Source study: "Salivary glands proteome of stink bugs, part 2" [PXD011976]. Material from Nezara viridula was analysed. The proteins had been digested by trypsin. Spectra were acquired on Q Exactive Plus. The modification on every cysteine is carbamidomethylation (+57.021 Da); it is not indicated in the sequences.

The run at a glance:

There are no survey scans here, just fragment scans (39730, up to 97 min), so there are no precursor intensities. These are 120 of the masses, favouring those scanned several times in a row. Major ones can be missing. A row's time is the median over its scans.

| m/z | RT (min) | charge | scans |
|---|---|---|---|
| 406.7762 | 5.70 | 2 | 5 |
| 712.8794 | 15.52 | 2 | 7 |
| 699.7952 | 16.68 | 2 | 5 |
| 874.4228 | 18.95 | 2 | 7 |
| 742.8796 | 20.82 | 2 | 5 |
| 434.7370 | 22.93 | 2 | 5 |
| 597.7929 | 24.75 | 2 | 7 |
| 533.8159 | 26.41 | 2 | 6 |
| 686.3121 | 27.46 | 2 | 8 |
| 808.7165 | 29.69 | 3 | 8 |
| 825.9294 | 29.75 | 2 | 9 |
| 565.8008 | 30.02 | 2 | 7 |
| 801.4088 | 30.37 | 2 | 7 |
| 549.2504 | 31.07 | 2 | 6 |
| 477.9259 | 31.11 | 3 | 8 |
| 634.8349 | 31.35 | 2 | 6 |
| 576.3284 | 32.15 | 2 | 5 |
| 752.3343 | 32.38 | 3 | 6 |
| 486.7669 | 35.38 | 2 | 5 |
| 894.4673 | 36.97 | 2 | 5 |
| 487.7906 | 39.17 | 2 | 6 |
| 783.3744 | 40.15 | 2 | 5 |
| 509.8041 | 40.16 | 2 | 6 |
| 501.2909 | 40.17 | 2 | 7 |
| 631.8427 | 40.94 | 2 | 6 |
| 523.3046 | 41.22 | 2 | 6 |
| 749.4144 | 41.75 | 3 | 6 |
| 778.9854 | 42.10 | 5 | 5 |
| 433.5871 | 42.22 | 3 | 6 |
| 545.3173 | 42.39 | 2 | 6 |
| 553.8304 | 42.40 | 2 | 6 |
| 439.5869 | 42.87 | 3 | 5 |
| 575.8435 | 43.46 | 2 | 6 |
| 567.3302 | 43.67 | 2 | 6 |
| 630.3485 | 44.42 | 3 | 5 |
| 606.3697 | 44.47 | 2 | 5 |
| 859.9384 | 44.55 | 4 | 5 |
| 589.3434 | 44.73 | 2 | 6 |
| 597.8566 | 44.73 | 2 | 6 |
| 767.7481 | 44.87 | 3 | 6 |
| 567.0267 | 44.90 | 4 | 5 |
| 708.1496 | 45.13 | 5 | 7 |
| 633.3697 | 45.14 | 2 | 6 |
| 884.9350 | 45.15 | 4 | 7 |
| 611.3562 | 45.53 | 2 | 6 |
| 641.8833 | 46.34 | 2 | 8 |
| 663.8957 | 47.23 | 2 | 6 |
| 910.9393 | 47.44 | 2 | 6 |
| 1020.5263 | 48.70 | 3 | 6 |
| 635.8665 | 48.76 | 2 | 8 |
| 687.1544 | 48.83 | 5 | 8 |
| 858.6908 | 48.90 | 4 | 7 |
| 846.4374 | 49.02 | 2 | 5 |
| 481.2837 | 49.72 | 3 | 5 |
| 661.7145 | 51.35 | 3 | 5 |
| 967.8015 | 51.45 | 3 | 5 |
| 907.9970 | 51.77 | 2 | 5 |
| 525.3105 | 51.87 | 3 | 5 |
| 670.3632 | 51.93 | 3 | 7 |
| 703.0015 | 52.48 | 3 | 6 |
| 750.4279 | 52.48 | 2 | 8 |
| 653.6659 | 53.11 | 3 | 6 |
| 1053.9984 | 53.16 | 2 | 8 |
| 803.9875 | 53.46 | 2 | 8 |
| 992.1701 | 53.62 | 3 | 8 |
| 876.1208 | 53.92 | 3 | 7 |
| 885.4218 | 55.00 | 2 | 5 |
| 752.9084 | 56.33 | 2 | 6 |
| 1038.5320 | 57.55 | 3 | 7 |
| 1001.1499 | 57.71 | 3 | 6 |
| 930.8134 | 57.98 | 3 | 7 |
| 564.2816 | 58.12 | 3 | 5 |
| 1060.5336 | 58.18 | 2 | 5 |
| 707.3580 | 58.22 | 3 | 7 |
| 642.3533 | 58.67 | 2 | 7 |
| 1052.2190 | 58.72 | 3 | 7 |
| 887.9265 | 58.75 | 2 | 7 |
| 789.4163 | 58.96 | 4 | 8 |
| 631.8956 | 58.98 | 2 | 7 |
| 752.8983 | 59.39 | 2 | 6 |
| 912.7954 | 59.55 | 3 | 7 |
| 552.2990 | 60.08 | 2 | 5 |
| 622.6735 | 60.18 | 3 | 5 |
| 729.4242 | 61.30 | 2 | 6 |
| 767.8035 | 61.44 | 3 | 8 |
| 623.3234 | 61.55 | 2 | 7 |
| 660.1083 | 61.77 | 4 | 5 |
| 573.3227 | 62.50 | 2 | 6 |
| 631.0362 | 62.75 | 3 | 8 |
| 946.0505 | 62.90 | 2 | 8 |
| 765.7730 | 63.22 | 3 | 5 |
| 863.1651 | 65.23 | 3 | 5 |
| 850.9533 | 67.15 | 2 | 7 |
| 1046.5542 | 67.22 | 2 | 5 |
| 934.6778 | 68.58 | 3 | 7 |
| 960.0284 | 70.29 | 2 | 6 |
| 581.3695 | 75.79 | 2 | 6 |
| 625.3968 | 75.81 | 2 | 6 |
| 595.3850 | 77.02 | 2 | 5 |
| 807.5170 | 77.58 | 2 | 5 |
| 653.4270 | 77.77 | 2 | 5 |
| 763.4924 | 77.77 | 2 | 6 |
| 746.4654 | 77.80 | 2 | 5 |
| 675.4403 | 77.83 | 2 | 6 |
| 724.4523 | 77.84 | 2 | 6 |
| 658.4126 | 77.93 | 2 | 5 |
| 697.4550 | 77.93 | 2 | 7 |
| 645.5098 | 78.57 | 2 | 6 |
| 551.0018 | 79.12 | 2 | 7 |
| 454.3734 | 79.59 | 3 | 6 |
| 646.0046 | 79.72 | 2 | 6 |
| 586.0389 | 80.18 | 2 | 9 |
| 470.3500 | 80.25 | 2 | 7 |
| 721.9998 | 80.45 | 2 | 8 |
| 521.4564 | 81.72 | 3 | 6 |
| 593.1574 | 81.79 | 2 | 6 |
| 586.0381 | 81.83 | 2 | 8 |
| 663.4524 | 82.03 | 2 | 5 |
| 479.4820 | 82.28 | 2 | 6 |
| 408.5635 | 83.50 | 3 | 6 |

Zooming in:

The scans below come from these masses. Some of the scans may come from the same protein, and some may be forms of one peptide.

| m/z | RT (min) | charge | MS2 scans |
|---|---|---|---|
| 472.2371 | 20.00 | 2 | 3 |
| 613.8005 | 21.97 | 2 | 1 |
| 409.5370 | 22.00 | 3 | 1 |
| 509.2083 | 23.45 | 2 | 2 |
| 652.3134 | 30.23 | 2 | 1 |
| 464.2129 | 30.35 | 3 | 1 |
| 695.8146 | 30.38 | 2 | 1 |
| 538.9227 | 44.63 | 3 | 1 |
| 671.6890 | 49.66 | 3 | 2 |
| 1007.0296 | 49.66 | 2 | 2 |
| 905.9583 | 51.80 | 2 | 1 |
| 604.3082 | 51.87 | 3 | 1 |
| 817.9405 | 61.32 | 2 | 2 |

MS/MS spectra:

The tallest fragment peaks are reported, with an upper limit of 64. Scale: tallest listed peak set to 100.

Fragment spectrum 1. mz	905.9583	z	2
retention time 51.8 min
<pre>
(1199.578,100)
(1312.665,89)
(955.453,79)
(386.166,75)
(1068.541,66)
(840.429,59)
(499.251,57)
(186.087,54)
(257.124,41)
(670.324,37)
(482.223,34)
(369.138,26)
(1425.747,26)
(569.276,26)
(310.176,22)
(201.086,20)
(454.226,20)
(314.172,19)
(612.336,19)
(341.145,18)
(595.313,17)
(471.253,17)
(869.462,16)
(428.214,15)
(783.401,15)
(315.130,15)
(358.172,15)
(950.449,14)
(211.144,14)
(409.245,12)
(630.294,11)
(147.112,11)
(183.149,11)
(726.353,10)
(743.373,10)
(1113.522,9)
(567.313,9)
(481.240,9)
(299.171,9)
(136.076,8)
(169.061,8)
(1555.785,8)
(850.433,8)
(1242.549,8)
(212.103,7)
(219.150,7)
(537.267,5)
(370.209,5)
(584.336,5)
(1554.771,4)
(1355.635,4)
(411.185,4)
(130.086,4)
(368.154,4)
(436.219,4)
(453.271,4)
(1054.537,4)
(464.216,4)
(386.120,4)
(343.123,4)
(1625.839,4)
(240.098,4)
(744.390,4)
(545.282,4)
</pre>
Putative IDs:
* ANAEIIMLDGLTCVYK	0.98
Assigned peaks: y1-NH3 (130.086) | immonium Y (136.076) | y1 (147.112) | b2-NH3 (169.061) | b2 (186.087) | int AE (201.086) | b3-NH3 (240.098) | b3 (257.124) | y2 (310.176) | int AEI (314.172) | int NAE (315.130) | a4 (358.172) | b4-H2O (368.154) | b4-NH3 (369.138) | b4 (386.166) | y3 (409.245) | int NAEI (428.214) | a5 (471.253) | b5-H2O (481.240) | b5-NH3 (482.223) | b5 (499.251) | y4 (569.276) | a6 (584.336) | b6-NH3 (595.313) | b6 (612.336) | y5 (670.324) | b7-NH3 (726.353) | b7 (743.373) | y6 (783.401) | y7 (840.429) | y8 (955.453) | y9 (1068.541) | y10 (1199.578) | y11 (1312.665) | y12 (1425.747) | y14 (1625.839)

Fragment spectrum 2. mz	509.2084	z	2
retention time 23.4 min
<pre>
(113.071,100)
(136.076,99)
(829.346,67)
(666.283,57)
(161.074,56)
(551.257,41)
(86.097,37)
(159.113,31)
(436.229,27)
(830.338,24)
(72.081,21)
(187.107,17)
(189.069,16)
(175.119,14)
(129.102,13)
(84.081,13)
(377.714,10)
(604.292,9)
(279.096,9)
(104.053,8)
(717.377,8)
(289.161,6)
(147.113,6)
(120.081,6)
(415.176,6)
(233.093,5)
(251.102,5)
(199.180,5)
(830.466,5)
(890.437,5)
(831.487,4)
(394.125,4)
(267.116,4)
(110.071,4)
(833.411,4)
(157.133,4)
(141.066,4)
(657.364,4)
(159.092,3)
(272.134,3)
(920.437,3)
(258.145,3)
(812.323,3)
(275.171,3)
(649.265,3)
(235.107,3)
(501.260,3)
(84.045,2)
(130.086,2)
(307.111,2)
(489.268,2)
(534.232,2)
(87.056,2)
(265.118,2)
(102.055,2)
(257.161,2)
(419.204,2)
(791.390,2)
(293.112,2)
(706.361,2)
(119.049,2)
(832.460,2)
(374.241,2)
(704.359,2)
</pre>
Putative IDs:
* GMYDDFNR	0.99
Assigned peaks: immonium N (87.056) | immonium M (104.053) | immonium F (120.081) | immonium Y (136.076) | a2 (161.074) | y1 (175.119) | b2 (189.069) | int YD-CO (251.102) | y2-NH3 (272.134) | int YD (279.096) | y2 (289.161) | int YDD (394.125) | y6²⁺ (415.176) | y3-NH3 (419.204) | y3 (436.229) | y4-NH3 (534.232) | y4 (551.257) | y5 (666.283) | y6-NH3 (812.323) | y6 (829.346)

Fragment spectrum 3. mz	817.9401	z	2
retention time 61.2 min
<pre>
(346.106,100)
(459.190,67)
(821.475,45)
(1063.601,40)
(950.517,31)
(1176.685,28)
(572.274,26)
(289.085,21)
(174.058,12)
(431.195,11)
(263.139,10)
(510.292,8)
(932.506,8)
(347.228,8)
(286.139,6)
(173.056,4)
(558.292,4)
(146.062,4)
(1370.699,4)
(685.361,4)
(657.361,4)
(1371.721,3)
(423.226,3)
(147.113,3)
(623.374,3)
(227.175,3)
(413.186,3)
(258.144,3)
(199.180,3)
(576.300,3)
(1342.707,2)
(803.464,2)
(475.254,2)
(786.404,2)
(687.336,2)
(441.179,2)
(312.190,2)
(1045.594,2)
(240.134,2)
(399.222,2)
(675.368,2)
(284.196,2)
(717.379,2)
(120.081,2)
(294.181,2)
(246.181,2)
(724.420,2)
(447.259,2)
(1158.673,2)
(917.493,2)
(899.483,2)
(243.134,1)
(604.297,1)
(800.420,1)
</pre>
Putative IDs:
* (+42.01)-MDGLLLEPTLYTVK	0.99
Assigned peaks: a1 (146.062) | y1 (147.113) | int DG (173.056) | b1 (174.058) | int LL-CO (199.180) | int LL (227.175) | int LE (243.134) | y2 (246.181) | int GLL (284.196) | int DGL (286.139) | b2 (289.085) | int PTL-H2O (294.181) | int PTL (312.190) | b3 (346.106) | y3 (347.228) | int DGLL (399.222) | a4 (431.195) | b4-H2O (441.179) | b4 (459.190) | int PTLY (475.254) | y4 (510.292) | b5 (572.274) | int PTLYT (576.300) | y5 (623.374) | a6 (657.361) | int PTLYTV (675.368) | b6 (685.361) | y6 (724.420) | y7-H2O (803.464) | y7 (821.475) | y8-H2O (932.506) | y8 (950.517) | y9-H2O (1045.594) | y9 (1063.601) | y10-H2O (1158.673) | y10 (1176.685)

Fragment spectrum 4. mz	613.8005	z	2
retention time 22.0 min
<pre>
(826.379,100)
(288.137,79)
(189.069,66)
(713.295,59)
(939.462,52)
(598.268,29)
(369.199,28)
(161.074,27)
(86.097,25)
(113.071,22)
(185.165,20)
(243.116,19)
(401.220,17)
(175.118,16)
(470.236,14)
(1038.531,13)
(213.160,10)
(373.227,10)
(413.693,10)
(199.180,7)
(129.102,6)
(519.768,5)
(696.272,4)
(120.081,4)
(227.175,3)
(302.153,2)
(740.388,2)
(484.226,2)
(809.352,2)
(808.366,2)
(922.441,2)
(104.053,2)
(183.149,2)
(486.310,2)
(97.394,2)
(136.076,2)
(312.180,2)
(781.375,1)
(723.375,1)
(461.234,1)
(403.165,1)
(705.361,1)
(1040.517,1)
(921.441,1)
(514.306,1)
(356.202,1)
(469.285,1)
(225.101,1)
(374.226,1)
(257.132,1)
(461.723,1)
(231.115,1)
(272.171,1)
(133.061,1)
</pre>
Putative IDs:
* GMVILDNDGHR	0.99
Assigned peaks: immonium L/I (86.097) | immonium M (104.053) | a2 (161.074) | y1 (175.118) | int VI-CO (185.165) | b2 (189.069) | int IL-CO (199.180) | int VI (213.160) | int IL (227.175) | int MV (231.115) | b3 (288.137) | y2 (312.180) | y3 (369.199) | a4 (373.227) | b4 (401.220) | y7²⁺ (413.693) | y8-H2O²⁺ (461.234) | y8-NH3²⁺ (461.723) | y8²⁺ (470.236) | y4 (484.226) | a5 (486.310) | b5 (514.306) | y9²⁺ (519.768) | y5 (598.268) | y6-NH3 (696.272) | y6 (713.295) | y7-H2O (808.366) | y7-NH3 (809.352) | y7 (826.379) | y8-NH3 (922.441) | y8 (939.462) | y9 (1038.531)

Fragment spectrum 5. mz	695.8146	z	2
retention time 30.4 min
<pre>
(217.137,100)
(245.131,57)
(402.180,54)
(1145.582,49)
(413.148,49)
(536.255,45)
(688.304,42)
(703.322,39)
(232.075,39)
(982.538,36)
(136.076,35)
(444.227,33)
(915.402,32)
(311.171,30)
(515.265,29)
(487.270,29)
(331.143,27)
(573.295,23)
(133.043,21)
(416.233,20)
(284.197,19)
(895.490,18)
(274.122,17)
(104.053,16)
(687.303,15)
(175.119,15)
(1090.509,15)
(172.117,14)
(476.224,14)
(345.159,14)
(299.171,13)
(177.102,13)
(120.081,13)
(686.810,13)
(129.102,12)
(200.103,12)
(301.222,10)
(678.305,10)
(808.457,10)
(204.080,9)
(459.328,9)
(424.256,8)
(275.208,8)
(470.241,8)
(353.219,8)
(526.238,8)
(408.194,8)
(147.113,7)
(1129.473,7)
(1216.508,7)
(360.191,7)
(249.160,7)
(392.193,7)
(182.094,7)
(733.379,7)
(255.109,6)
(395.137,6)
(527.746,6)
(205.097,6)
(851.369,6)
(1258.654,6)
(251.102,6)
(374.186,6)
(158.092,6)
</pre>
Putative IDs:
* GFDRPDYMFSR	0.99
Assigned peaks: immonium M (104.053) | immonium F (120.081) | immonium Y (136.076) | y1-NH3 (158.092) | y1 (175.119) | a2 (177.102) | b2 (205.097) | y3-NH3 (392.193) | b4 (476.224) | y8-NH3²⁺ (527.746) | y8²⁺ (536.255) | parent-H2O²⁺ (686.810) | parent-NH3²⁺ (687.303) | b6 (688.304) | y5 (703.322) | b7 (851.369) | y7 (915.402) | b9 (1129.473) | b10 (1216.508)

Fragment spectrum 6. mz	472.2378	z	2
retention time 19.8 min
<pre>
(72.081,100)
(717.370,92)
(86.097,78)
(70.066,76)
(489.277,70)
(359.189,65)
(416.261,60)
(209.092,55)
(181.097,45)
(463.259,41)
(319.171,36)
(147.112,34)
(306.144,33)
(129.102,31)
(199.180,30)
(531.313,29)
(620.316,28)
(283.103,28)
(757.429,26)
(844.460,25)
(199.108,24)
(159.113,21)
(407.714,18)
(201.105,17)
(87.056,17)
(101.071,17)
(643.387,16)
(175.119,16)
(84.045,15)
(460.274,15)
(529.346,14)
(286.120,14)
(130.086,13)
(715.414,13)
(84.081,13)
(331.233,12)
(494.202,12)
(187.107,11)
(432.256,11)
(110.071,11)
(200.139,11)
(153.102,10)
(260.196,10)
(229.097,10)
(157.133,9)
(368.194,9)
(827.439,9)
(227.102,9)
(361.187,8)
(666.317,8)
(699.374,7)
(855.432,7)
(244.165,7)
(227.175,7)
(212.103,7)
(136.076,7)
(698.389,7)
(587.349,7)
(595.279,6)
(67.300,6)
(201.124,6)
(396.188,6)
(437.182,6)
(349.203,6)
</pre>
Putative IDs:
* EPPMGLGSR	0.99
Assigned peaks: immonium P (70.066) | immonium E-H2O (84.045) | immonium L/I (86.097) | y1 (175.119) | a2 (199.108) | b2-H2O (209.092) | b2 (227.102) | int PMG (286.120) | b3-H2O (306.144) | y3 (319.171) | y7²⁺ (359.189) | y8²⁺ (407.714) | y4 (432.256) | b4-H2O (437.182) | y5 (489.277) | b5-H2O (494.202) | y6 (620.316) | y7 (717.370)

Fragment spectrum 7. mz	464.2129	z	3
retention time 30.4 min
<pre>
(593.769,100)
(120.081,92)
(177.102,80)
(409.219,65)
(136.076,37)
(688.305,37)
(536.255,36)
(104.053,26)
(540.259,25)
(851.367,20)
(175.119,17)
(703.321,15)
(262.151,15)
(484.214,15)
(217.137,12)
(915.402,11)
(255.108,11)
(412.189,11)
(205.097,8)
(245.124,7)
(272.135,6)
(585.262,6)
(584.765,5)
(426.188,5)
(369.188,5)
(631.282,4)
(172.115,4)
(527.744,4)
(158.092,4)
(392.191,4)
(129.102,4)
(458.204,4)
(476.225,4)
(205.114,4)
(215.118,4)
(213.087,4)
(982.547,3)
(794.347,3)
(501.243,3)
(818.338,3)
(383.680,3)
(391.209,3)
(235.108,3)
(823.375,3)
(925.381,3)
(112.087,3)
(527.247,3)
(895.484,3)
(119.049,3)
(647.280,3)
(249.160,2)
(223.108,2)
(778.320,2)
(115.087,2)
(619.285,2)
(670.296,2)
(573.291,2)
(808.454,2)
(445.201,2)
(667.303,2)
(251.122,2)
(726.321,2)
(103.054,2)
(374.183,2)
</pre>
Same neutral mass as scan 5, at another charge and at about the same time. Shared peaks include that scan's b2, b4, b6, b7, y1, y5, y7 and y8²⁺.
Putative IDs:
* GFDRPDYMFSR	0.99
Assigned peaks: immonium M (104.053) | immonium R-NH3 (112.087) | immonium F (120.081) | immonium Y (136.076) | y1-NH3 (158.092) | y1 (175.119) | a2 (177.102) | b2 (205.097) | y3²⁺ (205.114) | int PD (213.087) | int FS (235.108) | y2-NH3 (245.124) | y2 (262.151) | int DR (272.135) | int DRP (369.188) | y3-H2O (391.209) | y3-NH3 (392.191) | y3 (409.219) | b7²⁺ (426.188) | y10³⁺ (445.201) | y7²⁺ (458.204) | b4 (476.225) | int DRPD (484.214) | y8-H2O²⁺ (527.247) | y8-NH3²⁺ (527.744) | y8²⁺ (536.255) | y4 (540.259) | y9-H2O²⁺ (584.765) | y9-H2O²⁺ isotope (585.262) | y9²⁺ (593.769) | y10²⁺ (667.303) | b6-H2O (670.296) | b6 (688.305) | y5 (703.321) | a7 (823.375) | b7 (851.367) | y7 (915.402)

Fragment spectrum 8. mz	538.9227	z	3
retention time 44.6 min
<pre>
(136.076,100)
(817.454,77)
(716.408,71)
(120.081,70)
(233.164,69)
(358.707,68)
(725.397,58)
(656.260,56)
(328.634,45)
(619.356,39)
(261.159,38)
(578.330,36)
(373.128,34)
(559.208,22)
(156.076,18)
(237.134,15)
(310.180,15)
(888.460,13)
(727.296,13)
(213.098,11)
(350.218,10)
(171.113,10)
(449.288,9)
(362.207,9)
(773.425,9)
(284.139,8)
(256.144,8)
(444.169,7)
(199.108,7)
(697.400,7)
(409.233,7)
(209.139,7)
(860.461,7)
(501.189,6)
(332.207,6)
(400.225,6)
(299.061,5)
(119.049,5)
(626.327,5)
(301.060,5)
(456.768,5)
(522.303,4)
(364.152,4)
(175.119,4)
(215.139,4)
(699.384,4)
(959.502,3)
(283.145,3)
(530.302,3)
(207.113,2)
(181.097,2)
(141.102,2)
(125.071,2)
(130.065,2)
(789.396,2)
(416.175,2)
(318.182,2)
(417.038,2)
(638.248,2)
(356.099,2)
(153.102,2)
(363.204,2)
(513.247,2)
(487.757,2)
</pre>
Putative IDs: unassigned
Part of the spectrum fits: FITPPFLSR (2+, m/z 539.31): y1 (175.119) | b2 (261.159) | b3 (362.207) | y4 (522.303) | y5 (619.356) | y6 (716.408) | y7 (817.454)

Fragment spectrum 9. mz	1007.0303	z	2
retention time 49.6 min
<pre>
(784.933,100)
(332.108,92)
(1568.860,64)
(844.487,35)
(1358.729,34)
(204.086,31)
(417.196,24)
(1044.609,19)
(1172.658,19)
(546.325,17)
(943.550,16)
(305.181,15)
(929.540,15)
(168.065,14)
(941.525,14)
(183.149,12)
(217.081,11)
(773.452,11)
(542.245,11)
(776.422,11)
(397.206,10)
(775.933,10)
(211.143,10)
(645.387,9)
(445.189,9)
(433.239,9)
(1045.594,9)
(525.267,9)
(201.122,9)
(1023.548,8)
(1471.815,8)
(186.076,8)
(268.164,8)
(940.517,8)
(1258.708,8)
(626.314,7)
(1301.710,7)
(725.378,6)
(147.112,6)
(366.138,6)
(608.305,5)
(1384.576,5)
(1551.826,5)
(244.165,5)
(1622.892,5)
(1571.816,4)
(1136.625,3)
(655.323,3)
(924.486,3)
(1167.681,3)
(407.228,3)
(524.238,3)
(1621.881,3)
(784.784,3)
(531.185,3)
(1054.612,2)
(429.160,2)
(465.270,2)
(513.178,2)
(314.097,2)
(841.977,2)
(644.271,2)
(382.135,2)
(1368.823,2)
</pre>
Putative IDs:
* TDDIPLGEQTVAQVLQSAK	0.99
Assigned peaks: y1 (147.112) | int IP-CO (183.149) | y2-NH3 (201.122) | int IP (211.143) | b2 (217.081) | int PLG (268.164) | y3 (305.181) | b3-H2O (314.097) | b3 (332.108) | int PLGE (397.206) | a4 (417.196) | y4 (433.239) | b4 (445.189) | b5-H2O (524.238) | int PLGEQ (525.267) | b5 (542.245) | y5 (546.325) | int PLGEQT (626.314) | y6 (645.387) | b6 (655.323) | y7 (773.452) | y15-H2O²⁺ (775.933) | y15-NH3²⁺ (776.422) | y15²⁺ (784.933) | y8 (844.487) | y9 (943.550) | y10 (1044.609) | y11 (1172.658) | y12 (1301.710) | y13 (1358.729) | y14 (1471.815) | y15-NH3 (1551.826) | y15 (1568.860)

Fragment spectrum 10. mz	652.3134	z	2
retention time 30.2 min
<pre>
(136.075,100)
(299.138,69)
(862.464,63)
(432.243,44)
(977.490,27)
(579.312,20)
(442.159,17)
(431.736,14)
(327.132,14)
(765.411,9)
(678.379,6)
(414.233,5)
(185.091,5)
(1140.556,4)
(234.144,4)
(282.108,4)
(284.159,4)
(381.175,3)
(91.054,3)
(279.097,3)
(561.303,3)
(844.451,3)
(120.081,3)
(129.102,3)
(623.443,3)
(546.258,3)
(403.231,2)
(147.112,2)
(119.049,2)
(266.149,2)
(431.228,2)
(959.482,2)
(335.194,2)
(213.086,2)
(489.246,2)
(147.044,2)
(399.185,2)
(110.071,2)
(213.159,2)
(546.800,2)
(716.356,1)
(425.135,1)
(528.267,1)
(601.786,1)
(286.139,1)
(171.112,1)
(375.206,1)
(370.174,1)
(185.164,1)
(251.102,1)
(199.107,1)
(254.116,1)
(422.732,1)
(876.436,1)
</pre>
Putative IDs:
* YYDPSVFPTSK	0.99
Assigned peaks: immonium F (120.081) | y1-H2O (129.102) | immonium Y (136.075) | y1 (147.112) | int PT-CO (171.112) | int PS (185.091) | int PT (199.107) | int DP (213.086) | y2 (234.144) | int YD-CO (251.102) | int PSV-H2O (266.149) | int YD (279.097) | int PSV (284.159) | int PTS (286.139) | a2 (299.138) | b2 (327.132) | y3 (335.194) | int DPSV (399.185) | y4-H2O (414.233) | y8-H2O²⁺ (422.732) | int PSVF (431.228) | y8²⁺ (431.736) | y4 (432.243) | b3 (442.159) | y9²⁺ (489.246) | y5-H2O (561.303) | y5 (579.312) | y6 (678.379) | y7 (765.411) | y8-H2O (844.451) | y8 (862.464) | y9-H2O (959.482) | y9 (977.490) | y10 (1140.556)

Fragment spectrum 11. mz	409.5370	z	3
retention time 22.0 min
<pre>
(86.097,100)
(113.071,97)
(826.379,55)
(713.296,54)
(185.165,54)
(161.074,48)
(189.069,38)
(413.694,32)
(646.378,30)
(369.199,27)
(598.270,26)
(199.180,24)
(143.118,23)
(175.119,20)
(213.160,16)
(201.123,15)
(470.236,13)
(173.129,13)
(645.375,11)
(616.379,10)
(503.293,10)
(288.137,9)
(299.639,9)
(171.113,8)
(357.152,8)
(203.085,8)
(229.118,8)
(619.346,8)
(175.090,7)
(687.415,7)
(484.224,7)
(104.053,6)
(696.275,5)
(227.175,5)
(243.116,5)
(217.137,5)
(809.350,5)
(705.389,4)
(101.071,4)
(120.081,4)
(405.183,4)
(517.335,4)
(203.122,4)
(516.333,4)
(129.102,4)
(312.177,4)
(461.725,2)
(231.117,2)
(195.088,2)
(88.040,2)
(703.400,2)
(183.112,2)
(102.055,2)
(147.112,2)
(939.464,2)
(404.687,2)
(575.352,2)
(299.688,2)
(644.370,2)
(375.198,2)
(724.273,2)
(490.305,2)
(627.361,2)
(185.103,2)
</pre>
Same neutral mass as scan 4, in a different charge state and at about the same time. Shared peaks include that scan's y3, y4, y5, y6, y7, y7²⁺, y8 and y8²⁺.
Putative IDs:
* GMVILDNDGHR	0.99
Assigned peaks: immonium L/I (86.097) | immonium D (88.040) | immonium M (104.053) | a2 (161.074) | y1 (175.119) | y3²⁺ (185.103) | int VI-CO (185.165) | b2 (189.069) | int GH (195.088) | int IL-CO (199.180) | int LD-CO (201.123) | int MV-CO (203.122) | int VI (213.160) | int IL (227.175) | int LD (229.118) | int MV (231.117) | b3 (288.137) | y5²⁺ (299.639) | y2 (312.177) | y6²⁺ (357.152) | y3 (369.199) | y7-H2O²⁺ (404.687) | y7-NH3²⁺ (405.183) | y7²⁺ (413.694) | y8-NH3²⁺ (461.725) | y8²⁺ (470.236) | y4 (484.224) | y5 (598.270) | y6-NH3 (696.275) | y6 (713.296) | y7-NH3 (809.350) | y7 (826.379) | y8 (939.464)

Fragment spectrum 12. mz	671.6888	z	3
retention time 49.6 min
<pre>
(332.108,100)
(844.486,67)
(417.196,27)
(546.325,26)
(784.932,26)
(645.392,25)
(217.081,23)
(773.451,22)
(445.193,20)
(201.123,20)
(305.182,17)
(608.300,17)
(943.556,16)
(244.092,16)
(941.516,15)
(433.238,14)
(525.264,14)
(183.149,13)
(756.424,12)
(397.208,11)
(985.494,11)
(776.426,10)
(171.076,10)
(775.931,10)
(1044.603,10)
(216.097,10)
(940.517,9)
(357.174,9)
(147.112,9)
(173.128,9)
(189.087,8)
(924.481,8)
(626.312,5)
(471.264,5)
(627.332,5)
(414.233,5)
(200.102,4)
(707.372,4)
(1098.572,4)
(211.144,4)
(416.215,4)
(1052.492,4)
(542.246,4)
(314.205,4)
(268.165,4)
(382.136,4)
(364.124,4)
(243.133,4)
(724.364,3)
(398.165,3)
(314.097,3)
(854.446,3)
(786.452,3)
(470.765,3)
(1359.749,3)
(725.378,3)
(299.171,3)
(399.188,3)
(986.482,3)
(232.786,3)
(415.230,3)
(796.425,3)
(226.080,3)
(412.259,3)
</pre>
The same neutral mass as scan 9, in a different charge state and at about the same time. Shared peaks include scan 9's y4, y5, y6, y7, y8, y9, y10 and y15²⁺.
Putative IDs:
* TDDIPLGEQTVAQVLQSAK	0.99
Assigned peaks: y1 (147.112) | int IP-CO (183.149) | a2 (189.087) | int AQ (200.102) | y2-NH3 (201.123) | int IP (211.144) | int QS (216.097) | b2 (217.081) | int PLG (268.165) | int VAQ (299.171) | y3 (305.182) | b3-H2O (314.097) | b3 (332.108) | int PLGE (397.208) | y8-NH3²⁺ (414.233) | y4-H2O (415.230) | y4-NH3 (416.215) | a4 (417.196) | y4 (433.238) | b4 (445.193) | int PLGEQ (525.264) | b5 (542.246) | y5 (546.325) | int PLGEQT (626.312) | y6 (645.392) | y7-NH3 (756.424) | y7 (773.451) | y15-H2O²⁺ (775.931) | y15-NH3²⁺ (776.426) | y15²⁺ (784.932) | y8 (844.486) | y9 (943.556) | y10 (1044.603) | b10-H2O (1052.492)

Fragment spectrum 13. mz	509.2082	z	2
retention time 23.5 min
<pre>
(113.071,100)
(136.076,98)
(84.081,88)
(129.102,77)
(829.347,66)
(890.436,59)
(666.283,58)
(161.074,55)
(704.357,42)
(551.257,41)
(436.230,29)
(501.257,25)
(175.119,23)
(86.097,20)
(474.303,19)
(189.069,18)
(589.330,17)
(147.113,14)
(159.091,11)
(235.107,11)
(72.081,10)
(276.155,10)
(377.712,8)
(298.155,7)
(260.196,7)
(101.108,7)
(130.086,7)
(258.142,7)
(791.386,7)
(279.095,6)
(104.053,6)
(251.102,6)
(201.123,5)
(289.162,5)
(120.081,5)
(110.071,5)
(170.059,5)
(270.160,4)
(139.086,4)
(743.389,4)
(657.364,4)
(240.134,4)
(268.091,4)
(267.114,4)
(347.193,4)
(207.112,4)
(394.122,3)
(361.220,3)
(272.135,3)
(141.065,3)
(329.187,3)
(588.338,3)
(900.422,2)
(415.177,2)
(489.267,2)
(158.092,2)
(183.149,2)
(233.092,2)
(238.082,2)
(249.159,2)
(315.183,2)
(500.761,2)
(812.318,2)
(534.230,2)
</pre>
Same precursor as scan 2 and at about the same time. Recurring here: scan 2's b2, y1, y2, y3, y4, y5, y6 and y6²⁺.
Putative IDs:
* GMYDDFNR	0.99
Assigned peaks: immonium M (104.053) | immonium F (120.081) | immonium Y (136.076) | y1-NH3 (158.092) | a2 (161.074) | y1 (175.119) | b2 (189.069) | y2-NH3 (272.135) | y2 (289.162) | int YDD (394.122) | y6²⁺ (415.177) | y3 (436.230) | y4-NH3 (534.230) | y4 (551.257) | y5 (666.283) | y6-NH3 (812.318) | y6 (829.347)

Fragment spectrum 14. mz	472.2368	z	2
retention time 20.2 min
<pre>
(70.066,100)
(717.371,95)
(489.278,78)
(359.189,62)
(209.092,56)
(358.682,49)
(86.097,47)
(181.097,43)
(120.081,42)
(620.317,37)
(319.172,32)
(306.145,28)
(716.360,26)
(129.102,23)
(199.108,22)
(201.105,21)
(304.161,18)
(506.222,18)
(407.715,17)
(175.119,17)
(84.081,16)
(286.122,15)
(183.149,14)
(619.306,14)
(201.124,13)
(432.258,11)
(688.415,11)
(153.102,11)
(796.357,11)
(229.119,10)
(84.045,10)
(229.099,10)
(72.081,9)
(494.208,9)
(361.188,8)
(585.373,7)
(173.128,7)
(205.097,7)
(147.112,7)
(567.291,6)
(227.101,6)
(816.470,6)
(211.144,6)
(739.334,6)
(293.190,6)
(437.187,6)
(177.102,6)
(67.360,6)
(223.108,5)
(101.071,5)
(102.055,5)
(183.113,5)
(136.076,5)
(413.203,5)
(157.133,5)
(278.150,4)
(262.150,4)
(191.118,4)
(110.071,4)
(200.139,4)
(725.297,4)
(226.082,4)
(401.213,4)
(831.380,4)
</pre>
Same precursor as scan 6 and at about the same time. Recurring here: that scan's y1, y3, y4, y5, y6, y7, y7²⁺ and y8²⁺.
Putative IDs:
* EPPMGLGSR	0.99
Assigned peaks: immonium P (70.066) | immonium E-H2O (84.045) | immonium L/I (86.097) | a1 (102.055) | y1 (175.119) | a2 (199.108) | int PM-CO (201.105) | b2-H2O (209.092) | b2 (227.101) | int PM (229.099) | y2 (262.150) | int PMG (286.122) | b3-H2O (306.145) | y3 (319.172) | y7²⁺ (359.189) | y8²⁺ (407.715) | y4 (432.258) | b4-H2O (437.187) | y5 (489.278) | b5-H2O (494.208) | y6 (620.317) | y7 (717.371)

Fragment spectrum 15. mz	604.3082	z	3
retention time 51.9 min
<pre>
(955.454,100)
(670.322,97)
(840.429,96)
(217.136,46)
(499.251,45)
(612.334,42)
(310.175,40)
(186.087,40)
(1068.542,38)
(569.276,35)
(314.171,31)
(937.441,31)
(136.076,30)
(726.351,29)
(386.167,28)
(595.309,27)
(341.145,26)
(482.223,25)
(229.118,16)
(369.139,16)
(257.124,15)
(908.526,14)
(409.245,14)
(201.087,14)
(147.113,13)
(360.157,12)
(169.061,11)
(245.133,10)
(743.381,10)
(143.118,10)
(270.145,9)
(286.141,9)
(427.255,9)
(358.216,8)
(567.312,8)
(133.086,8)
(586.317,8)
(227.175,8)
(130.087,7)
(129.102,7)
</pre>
Same neutral mass as scan 1, in a different charge state and at about the same time. The peaks in common include that scan's y1, y2, y3, y4, y5, y7, y8 and y9.
Putative IDs:
* ANAEIIMLDGLTCVYK	0.99
Assigned peaks: y1-H2O (129.102) | y1-NH3 (130.087) | immonium Y (136.076) | y1 (147.113) | b2-NH3 (169.061) | b2 (186.087) | int AE (201.087) | int IM-CO (217.136) | int II (227.175) | int LD (229.118) | int IM (245.133) | b3 (257.124) | int LDG (286.141) | y2 (310.175) | int AEI (314.171) | int IIM (358.216) | int MLD (360.157) | b4-NH3 (369.139) | b4 (386.167) | y3 (409.245) | int AEII (427.255) | b5-NH3 (482.223) | b5 (499.251) | y4 (569.276) | b6-NH3 (595.309) | b6 (612.334) | y5 (670.322) | b7-NH3 (726.351) | b7 (743.381) | y7 (840.429) | y8-H2O (937.441) | y8 (955.454) | y9 (1068.542)

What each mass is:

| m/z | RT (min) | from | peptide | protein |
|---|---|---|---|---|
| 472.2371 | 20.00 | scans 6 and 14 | EPPMGLGSR | RNA-binding protein lark (A0A9P0MWU7) |
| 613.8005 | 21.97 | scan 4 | GMVILDNDGHR | Coatomer subunit zeta (A0A9P0HFU0) |
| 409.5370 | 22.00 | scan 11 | GMVILDNDGHR | Coatomer subunit zeta (A0A9P0HFU0) |
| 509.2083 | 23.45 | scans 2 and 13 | GMYDDFNR | RNA-binding protein lark (A0A9P0MWU7) |
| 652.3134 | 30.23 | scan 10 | YYDPSVFPTSK | Coatomer subunit zeta (A0A9P0HFU0) |
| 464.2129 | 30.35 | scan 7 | GFDRPDYMFSR | RNA-binding protein lark (A0A9P0MWU7) |
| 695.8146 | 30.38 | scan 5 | GFDRPDYMFSR | RNA-binding protein lark (A0A9P0MWU7) |
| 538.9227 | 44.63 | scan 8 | unknown | - |
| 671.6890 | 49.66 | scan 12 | TDDIPLGEQTVAQVLQSAK | Coatomer subunit zeta (A0A9P0HFU0) |
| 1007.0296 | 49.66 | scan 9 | TDDIPLGEQTVAQVLQSAK | Coatomer subunit zeta (A0A9P0HFU0) |
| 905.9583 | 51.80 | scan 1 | ANAEIIMLDGLTCVYK | Coatomer subunit zeta (A0A9P0HFU0) |
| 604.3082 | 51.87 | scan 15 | ANAEIIMLDGLTCVYK | Coatomer subunit zeta (A0A9P0HFU0) |
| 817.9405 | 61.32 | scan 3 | (+42.01)-MDGLLLEPTLYTVK | Coatomer subunit zeta (A0A9P0HFU0) |

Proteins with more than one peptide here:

- Scans 1, 3, 4, 9, 10, 11, 12 and 15: 5 peptides of Coatomer subunit zeta (NEZAVI_LOCUS10628, A0A9P0HFU0). These scans cover residues 1-25, 30-40, 56-71 and 151-169 of its 178 residues.
- Scans 2, 5, 6, 7, 13 and 14: 3 peptides of RNA-binding protein lark (NEZAVI_LOCUS15003, A0A9P0MWU7). These scans cover residues 296-315 and 328-335 of its 356 residues.